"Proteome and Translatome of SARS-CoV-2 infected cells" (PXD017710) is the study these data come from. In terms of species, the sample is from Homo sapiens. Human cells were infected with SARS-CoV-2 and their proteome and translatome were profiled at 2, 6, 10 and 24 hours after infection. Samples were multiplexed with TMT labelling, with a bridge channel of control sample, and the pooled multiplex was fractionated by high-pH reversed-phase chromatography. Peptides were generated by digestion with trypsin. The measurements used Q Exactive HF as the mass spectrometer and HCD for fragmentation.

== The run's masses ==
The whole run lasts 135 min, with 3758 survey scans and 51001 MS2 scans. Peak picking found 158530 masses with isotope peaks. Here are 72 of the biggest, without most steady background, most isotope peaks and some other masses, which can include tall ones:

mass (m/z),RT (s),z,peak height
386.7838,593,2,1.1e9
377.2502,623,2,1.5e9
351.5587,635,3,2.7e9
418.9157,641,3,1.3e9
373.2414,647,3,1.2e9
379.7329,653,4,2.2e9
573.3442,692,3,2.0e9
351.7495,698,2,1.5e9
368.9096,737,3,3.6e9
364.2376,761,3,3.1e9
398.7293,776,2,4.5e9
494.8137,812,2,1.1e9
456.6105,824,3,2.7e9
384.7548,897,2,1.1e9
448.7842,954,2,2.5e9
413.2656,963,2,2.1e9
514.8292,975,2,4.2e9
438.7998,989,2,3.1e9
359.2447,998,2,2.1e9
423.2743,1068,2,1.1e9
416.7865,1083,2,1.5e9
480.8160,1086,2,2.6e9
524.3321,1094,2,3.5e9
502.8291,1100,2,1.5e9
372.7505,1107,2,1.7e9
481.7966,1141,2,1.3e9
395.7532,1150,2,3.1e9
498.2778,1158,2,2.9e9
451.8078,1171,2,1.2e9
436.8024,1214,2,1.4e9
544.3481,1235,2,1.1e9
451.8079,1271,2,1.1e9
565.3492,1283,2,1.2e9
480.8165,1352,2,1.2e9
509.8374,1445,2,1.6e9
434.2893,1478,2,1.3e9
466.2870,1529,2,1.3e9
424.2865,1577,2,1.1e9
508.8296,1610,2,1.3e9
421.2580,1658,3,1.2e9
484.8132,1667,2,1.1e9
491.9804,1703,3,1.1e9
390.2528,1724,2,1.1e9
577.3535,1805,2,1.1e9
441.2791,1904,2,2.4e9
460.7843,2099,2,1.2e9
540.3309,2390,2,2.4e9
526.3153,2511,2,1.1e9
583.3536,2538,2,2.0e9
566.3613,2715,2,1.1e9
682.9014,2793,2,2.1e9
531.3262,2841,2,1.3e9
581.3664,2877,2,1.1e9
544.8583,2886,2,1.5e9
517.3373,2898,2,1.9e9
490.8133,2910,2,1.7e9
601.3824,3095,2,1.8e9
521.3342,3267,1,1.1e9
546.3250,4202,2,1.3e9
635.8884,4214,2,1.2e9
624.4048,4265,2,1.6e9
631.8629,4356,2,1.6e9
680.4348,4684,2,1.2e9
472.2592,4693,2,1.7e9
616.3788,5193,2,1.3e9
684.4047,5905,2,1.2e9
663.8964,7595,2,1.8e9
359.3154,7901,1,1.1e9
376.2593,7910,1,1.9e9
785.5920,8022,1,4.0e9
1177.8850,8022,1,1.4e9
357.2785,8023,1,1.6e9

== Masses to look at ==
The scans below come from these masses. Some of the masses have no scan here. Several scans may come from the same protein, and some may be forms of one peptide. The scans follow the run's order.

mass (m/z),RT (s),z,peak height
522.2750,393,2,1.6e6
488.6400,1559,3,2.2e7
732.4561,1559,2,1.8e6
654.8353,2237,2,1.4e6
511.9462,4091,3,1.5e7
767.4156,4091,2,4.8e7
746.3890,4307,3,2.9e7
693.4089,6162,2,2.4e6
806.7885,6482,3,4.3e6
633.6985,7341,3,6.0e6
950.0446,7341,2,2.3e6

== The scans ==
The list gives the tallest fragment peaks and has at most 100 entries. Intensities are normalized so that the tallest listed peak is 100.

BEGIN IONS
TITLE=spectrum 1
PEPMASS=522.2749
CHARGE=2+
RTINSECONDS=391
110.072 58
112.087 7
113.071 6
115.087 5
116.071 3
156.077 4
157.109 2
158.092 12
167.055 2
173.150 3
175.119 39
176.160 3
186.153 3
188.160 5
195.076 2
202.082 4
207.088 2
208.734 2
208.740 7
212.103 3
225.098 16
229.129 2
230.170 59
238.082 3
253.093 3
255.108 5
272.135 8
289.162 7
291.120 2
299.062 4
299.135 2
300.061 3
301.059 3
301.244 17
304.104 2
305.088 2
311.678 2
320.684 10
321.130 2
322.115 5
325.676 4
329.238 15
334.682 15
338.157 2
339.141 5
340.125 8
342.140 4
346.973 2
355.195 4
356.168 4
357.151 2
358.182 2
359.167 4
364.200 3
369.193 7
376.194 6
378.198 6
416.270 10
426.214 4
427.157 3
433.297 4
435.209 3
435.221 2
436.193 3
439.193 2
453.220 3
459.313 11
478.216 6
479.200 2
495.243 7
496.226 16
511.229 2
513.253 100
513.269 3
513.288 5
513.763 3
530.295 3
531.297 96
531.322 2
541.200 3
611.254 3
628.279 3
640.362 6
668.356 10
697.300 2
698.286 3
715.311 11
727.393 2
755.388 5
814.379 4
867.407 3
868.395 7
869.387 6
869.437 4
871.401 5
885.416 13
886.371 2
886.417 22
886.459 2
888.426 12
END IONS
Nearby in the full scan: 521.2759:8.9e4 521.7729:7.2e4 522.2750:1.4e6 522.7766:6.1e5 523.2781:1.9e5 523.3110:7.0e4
Annotated peaks:
513.253,y4
531.297,b3
230.170,whole tag
110.072,immonium H
175.119,y1
301.244,a1
496.226,y4-NH3
225.098,int(HS)
329.238,b1
334.682,b4 2+
158.092,y1-NH3
715.311,y6
668.356,b4
416.270,b2
272.135,y2-NH3
340.125,int(SDH)
495.243,y4-H2O
112.087,immonium R-NH3
369.193,b5-H2O 2+
289.162,y2
376.194,y3
640.362,a4
378.198,b5 2+
755.388,b5
322.115,int(SDH-H2O)
513.288,b3-H2O
339.141,int(HSN)
869.437,b6
202.082,int(SN)
426.214,b6-H2O 2+
359.167,y3-NH3
325.676,b4-H2O 2+
513.269,parent-H2O 2+
611.254,y5-NH3
427.157,int(SDHS)
698.286,y6-NH3
253.093,int(DH)
628.279,y5
513.763,parent-NH3 2+
697.300,y6-H2O
321.130,int(HSN-H2O)
207.088,int(HS-H2O)
727.393,a5
358.182,y3-H2O
435.221,b6 2+
157.109,y1-H2O
Best match: [TMT6plex]-VSDHSNR
Confidence: near certain, 99%
Protein: Protein transport protein Sec31A (SEC31A, O94979) (or a close relative)

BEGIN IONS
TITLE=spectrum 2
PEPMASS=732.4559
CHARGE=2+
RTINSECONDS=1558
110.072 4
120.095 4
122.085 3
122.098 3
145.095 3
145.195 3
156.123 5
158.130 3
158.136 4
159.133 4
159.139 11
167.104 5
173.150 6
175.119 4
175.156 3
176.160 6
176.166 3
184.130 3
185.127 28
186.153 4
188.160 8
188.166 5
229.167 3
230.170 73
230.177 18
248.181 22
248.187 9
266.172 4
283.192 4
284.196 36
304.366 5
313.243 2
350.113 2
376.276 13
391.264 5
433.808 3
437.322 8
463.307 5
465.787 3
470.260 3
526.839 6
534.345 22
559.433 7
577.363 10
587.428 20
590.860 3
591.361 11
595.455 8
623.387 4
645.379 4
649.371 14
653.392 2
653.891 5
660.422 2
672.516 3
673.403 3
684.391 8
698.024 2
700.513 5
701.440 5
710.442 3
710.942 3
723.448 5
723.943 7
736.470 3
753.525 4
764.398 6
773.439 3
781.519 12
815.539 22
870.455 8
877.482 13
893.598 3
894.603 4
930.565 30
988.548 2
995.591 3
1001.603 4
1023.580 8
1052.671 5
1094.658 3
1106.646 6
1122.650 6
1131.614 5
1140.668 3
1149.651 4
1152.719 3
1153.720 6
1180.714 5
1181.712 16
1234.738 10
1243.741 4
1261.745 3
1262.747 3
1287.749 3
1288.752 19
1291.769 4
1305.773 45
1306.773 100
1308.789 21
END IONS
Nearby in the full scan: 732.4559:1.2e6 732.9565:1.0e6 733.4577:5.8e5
Annotated peaks:
230.170,whole tag
930.565,b4
815.539,b3
534.345,y3
587.428,b1
649.371,y4
877.482,y6
376.276,y1
723.943,parent-NH3 2+
559.433,a1
764.398,y5
723.448,parent-H2O 2+
463.307,y2
700.513,b2
1001.603,b5
465.787,b4 2+
672.516,a2
Best match: [TMT6plex]-K[TMT6plex]LDDASK[TMT6plex]
Confidence: near certain, 99%
Protein: Protein transport protein Sec31A (SEC31A, O94979)

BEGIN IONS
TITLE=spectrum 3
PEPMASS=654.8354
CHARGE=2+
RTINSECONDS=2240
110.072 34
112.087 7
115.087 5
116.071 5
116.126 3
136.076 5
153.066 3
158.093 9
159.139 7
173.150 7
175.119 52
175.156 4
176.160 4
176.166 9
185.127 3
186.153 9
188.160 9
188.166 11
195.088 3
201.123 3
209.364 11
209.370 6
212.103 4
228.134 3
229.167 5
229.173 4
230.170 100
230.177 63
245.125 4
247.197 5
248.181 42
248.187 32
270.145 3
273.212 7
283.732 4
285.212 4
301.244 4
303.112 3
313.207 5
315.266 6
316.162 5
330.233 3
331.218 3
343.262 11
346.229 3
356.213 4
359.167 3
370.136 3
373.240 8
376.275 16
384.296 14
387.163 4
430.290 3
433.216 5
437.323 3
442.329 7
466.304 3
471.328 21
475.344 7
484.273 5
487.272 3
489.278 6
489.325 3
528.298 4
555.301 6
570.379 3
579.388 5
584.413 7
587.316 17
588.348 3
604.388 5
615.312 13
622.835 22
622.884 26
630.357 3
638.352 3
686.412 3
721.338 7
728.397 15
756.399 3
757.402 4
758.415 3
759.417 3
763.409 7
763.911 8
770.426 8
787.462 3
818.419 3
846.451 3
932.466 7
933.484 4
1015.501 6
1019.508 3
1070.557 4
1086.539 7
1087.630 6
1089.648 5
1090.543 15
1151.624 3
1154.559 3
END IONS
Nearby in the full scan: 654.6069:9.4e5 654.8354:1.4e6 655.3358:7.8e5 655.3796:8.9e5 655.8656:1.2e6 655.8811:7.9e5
Annotated peaks: nothing assigned
Best match: unidentified

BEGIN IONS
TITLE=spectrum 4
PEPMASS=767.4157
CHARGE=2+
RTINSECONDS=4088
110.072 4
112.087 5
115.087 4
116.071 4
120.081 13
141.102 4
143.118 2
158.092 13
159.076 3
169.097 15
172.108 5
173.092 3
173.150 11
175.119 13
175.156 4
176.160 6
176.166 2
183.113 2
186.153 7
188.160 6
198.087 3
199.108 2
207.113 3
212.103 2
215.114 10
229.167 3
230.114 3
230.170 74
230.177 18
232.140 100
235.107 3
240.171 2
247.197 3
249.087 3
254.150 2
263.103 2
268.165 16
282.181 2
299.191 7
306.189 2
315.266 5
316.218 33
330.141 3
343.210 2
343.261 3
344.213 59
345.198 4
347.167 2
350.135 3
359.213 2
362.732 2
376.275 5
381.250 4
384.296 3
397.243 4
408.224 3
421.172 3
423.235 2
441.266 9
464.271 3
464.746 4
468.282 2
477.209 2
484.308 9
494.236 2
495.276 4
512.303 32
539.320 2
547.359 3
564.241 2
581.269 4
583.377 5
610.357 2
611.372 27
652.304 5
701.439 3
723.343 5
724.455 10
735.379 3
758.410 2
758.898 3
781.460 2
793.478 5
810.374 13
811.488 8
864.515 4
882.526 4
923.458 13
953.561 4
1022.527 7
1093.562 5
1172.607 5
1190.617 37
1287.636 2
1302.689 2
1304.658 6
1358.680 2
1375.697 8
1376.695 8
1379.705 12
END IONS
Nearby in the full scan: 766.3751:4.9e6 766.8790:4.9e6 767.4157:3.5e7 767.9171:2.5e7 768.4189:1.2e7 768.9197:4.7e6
Annotated peaks:
232.140,y2
230.170,whole tag
344.213,b1
1190.617,y12
316.218,a1
512.303,b3
611.372,b4
268.165,int(PAV)
169.097,int(PA)
923.458,y9
158.092,y1-NH3
810.374,y8
120.081,immonium F
175.119,y1
724.455,b5
215.114,y2-NH3
441.266,b2
484.308,a3
811.488,b6
1022.527,y10
583.377,a4
723.343,y7
652.304,y6
1093.562,y11
793.478,b6-H2O
1172.607,y12-H2O
112.087,immonium R-NH3
882.526,b7
864.515,b7-H2O
495.276,b3-NH3
141.102,int(PA-CO)
581.269,y5
953.561,b8
381.250,int(PAVL)
207.113,int(SF-CO)
330.141,y3-NH3
159.076,int(SA)
758.898,parent-NH3 2+
350.135,int(SFD)
235.107,int(SF)
230.114,int(SAA)
421.172,int(ASFD)
564.241,y5-NH3
347.167,y3
758.410,parent-H2O 2+
477.209,y4-NH3
212.103,int(SAA-H2O)
468.282,int(PAVLS)
494.236,y4
263.103,int(FD)
1302.689,b11
539.320,int(PAVLSA)
Best match: [TMT6plex]-NPAVLSAASFDGR
Confidence: near certain, 99%
Protein: Protein transport protein Sec31A (SEC31A, O94979)

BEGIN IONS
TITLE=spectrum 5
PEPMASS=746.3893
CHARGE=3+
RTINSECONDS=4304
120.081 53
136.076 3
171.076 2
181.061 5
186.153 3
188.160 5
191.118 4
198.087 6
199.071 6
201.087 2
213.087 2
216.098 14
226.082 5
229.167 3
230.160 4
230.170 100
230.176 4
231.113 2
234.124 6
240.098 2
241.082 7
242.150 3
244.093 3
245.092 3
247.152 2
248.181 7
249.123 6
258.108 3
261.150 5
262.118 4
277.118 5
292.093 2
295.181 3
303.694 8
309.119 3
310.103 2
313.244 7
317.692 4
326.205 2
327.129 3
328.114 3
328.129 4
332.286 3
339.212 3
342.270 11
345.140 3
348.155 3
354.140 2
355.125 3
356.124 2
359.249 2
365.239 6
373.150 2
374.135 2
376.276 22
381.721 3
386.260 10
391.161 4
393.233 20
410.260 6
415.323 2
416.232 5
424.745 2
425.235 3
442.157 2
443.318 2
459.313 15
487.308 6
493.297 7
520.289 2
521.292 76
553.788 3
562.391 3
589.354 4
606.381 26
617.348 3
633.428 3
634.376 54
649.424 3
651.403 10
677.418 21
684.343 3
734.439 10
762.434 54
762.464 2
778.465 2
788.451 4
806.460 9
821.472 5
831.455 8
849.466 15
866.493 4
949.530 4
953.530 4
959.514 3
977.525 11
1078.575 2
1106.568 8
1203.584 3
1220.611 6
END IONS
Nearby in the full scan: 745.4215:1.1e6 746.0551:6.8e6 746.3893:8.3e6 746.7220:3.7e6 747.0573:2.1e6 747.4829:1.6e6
Annotated peaks: nothing assigned
Best match: unidentified

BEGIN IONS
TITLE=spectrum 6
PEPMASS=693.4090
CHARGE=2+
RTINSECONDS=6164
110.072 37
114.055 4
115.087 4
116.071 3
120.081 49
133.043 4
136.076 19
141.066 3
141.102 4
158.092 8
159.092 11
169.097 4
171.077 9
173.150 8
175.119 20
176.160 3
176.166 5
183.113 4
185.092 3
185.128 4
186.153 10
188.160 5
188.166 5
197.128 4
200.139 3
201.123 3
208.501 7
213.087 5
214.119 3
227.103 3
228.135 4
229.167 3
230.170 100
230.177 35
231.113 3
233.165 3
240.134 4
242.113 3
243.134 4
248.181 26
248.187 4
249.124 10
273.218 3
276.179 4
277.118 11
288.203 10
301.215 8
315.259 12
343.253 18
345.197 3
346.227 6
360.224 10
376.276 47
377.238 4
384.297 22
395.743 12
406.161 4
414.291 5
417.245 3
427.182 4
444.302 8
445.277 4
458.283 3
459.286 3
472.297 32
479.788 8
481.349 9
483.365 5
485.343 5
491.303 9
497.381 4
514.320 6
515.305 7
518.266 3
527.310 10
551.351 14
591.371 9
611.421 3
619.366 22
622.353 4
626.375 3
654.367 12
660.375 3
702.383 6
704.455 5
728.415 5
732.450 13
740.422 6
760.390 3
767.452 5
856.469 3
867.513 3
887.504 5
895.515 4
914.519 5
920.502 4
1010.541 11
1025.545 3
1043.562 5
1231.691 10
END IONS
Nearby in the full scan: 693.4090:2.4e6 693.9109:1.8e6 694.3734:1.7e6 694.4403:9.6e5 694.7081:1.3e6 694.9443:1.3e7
Annotated peaks:
230.170,whole tag
120.081,immonium F
376.276,y1
472.297,b2
619.366,b3
136.076,immonium Y
343.253,b1
732.450,b4
654.367,y3
315.259,a1
1010.541,b6
491.303,y2
591.371,a3
444.302,a2
767.452,y4
914.519,y5
1043.562,y6
704.455,a4
895.515,b5
1025.545,y6-H2O
867.513,a5
Best match: [TMT6plex]-LEFLYDK[TMT6plex]
Confidence: near certain, 99%
Protein: Protein transport protein Sec31A (SEC31A, O94979)

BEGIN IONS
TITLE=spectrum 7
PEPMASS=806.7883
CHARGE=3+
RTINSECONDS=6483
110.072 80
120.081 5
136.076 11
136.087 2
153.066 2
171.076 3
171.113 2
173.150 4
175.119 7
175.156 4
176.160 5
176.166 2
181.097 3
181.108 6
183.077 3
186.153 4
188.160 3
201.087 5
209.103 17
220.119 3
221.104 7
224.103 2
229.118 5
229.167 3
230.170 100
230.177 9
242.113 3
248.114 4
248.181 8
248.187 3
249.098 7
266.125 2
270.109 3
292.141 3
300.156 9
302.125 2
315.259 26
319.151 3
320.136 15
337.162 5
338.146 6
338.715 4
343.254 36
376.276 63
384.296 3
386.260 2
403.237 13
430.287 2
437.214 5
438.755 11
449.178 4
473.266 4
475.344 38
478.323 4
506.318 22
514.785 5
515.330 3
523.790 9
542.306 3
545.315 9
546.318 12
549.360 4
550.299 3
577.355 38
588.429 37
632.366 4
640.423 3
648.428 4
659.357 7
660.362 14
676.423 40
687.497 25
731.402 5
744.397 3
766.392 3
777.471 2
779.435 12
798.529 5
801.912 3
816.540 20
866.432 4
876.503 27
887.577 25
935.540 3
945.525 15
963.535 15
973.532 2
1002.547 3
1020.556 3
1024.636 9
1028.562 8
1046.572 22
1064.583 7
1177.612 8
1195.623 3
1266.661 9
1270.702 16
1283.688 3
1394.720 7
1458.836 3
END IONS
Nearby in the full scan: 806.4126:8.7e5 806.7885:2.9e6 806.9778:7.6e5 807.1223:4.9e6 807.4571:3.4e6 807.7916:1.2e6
Annotated peaks:
230.170,whole tag
110.072,immonium H
376.276,y1
676.423,b4
475.344,y2
577.355,b3
588.429,y3
343.254,b1
876.503,b6
315.259,a1
687.497,y4
887.577,y6
506.318,b2
1046.572,b8-H2O
816.540,y5
209.103,int(HA)
945.525,b7-H2O
320.136,int(HAE-H2O)
963.535,b7
136.076,immonium Y
300.156,int(AVE)
1266.661,b10
1024.636,y7
1177.612,b9-H2O
1064.583,b8
1394.720,b11
181.108,int(HA-CO)
338.146,int(HAE)
798.529,y5-H2O
201.087,int(EA)
229.118,int(VE)
437.214,int(HAEV)
337.162,int(AQH)
549.360,a3
648.428,a4
478.323,a2
866.432,b14 2+
935.540,a7
766.392,b12 2+
801.912,b13 2+
183.077,int(EA-H2O)
1195.623,b9
171.113,int(AV)
266.125,int(QH)
Best match: [TMT6plex]-IYAVEASTMAQHAEVLVK[TMT6plex]
Confidence: near certain, 99%
Protein: Histone-arginine methyltransferase CARM1 (CARM1, Q86X55)

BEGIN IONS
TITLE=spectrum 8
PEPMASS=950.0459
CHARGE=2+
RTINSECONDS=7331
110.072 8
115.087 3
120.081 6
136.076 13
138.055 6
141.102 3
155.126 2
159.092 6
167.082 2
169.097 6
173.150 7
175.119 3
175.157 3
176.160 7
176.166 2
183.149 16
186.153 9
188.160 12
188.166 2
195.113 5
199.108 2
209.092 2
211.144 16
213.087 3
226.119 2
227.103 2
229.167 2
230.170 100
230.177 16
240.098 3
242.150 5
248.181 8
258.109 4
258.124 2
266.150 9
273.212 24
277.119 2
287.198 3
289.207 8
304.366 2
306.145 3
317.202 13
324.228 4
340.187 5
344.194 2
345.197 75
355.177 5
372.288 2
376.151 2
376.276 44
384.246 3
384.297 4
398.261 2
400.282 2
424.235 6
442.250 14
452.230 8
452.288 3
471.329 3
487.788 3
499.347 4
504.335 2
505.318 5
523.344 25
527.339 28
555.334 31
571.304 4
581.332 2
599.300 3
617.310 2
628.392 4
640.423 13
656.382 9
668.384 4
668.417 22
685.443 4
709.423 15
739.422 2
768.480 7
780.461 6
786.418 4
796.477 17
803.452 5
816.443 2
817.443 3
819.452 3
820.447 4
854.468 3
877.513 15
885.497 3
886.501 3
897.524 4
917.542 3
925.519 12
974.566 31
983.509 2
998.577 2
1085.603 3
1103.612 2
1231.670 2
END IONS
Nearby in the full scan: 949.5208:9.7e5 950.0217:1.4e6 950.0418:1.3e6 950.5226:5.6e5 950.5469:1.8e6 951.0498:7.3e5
Annotated peaks:
230.170,whole tag
345.197,b1
376.276,y1
974.566,y6
555.334,b3
527.339,a3
523.344,y2
668.417,b4
796.477,b5
183.149,int(PL-CO)
211.144,int(PL)
877.513,y5
709.423,y3
442.250,b2
640.423,a4
317.202,a1
925.519,b6
266.150,int(PPA)
452.230,int(PPAW)
768.480,a5
424.235,b2-H2O
120.081,immonium F
169.097,int(PA)
159.092,immonium W
780.461,y4
195.113,int(PP)
242.150,int(LQ)
355.177,int(PAW)
897.524,a6
258.109,int(QE)
324.228,int(PLL)
141.102,int(PA-CO)
599.300,int(PPAWF)
1085.603,y7-H2O
487.788,y6 2+
452.288,int(PLLQ)
240.098,int(QE-H2O)
581.332,int(PLLQE)
209.092,int(EP-H2O)
199.108,int(EP-CO)
1103.612,y7
227.103,int(EP)
1231.670,y8
258.124,int(AW)
Best match: [TMT6plex]-DPLLQEPPAWFK[TMT6plex]
Confidence: near certain, 99%
Protein: Sigma intracellular receptor 2 (TMEM97, Q5BJF2)

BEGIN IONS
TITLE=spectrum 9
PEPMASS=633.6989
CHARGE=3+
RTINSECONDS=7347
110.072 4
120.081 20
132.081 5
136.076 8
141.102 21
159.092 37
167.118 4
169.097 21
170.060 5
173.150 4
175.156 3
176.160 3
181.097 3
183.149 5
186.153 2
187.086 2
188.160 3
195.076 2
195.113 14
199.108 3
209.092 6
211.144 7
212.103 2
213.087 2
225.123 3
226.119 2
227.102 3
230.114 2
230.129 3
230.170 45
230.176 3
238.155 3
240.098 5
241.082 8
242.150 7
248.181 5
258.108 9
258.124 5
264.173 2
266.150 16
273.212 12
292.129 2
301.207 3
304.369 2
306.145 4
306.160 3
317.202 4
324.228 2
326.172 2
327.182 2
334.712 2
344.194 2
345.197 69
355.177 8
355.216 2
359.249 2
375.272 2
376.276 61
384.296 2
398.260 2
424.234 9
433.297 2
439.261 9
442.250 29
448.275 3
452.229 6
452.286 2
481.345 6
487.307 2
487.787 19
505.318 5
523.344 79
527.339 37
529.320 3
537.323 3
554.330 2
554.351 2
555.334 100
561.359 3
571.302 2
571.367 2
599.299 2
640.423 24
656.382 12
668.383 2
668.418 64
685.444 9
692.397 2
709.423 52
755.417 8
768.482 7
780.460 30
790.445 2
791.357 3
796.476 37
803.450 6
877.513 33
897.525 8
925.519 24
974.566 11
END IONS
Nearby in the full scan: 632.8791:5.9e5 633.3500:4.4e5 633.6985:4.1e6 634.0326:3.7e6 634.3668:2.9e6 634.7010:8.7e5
The same neutral mass as scan 8, in a different charge state and at about the same time. Shared peaks include scan 8's b6, y1, y2, y3, y4, y5, y6 and y6 2+.
Annotated peaks:
555.334,b3
523.344,y2
345.197,b1
668.418,b4
376.276,y1
709.423,y3
230.170,whole tag
159.092,immonium W
527.339,a3
796.476,b5
877.513,y5
780.460,y4
442.250,b2
925.519,b6
640.423,a4
141.102,int(PA-CO)
169.097,int(PA)
120.081,immonium F
487.787,y6 2+
266.150,int(PPA)
195.113,int(PP)
974.566,y6
258.108,int(QE)
439.261,y5 2+
355.177,int(PAW)
897.525,a6
768.482,a5
211.144,int(PL)
242.150,int(LQ)
452.229,int(PPAW)
209.092,int(EP-H2O)
183.149,int(PL-CO)
258.124,int(AW)
240.098,int(QE-H2O)
167.118,int(PP-CO)
317.202,a1
230.129,int(AW-CO)
199.108,int(EP-CO)
537.323,b3-H2O
227.102,int(EP)
230.114,int(QE-CO)
452.286,int(PLLQ)
324.228,int(PLL)
355.216,y3 2+
599.299,int(PPAWF)
692.397,y3-NH3
359.249,y1-NH3
Best match: [TMT6plex]-DPLLQEPPAWFK[TMT6plex]
Confidence: near certain, 99%
Protein: Sigma intracellular receptor 2 (TMEM97, Q5BJF2)

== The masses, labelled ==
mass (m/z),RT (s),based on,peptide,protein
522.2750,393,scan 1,[TMT6plex]-VSDHSNR,SEC31A (or a close relative)
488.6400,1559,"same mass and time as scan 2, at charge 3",[TMT6plex]-K[TMT6plex]LDDASK[TMT6plex],SEC31A
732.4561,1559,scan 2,[TMT6plex]-K[TMT6plex]LDDASK[TMT6plex],SEC31A
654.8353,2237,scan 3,not assigned,-
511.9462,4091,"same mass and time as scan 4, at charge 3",[TMT6plex]-NPAVLSAASFDGR,SEC31A
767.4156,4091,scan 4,[TMT6plex]-NPAVLSAASFDGR,SEC31A
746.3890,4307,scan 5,not assigned,-
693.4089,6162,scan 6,[TMT6plex]-LEFLYDK[TMT6plex],SEC31A
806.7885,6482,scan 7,[TMT6plex]-IYAVEASTMAQHAEVLVK[TMT6plex],CARM1
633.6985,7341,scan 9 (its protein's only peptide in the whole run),[TMT6plex]-DPLLQEPPAWFK[TMT6plex],TMEM97 (rests on one peptide)
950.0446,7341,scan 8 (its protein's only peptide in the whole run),[TMT6plex]-DPLLQEPPAWFK[TMT6plex],TMEM97 (rests on one peptide)

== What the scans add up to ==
- Scans 1, 2, 4 and 6: 4 peptides of Protein transport protein Sec31A (SEC31A, O94979). These scans cover residues 207-213, 315-327, 1142-1148 and 1150-1156 of its 1220 residues. 1 of the peptides could also come from a close relative.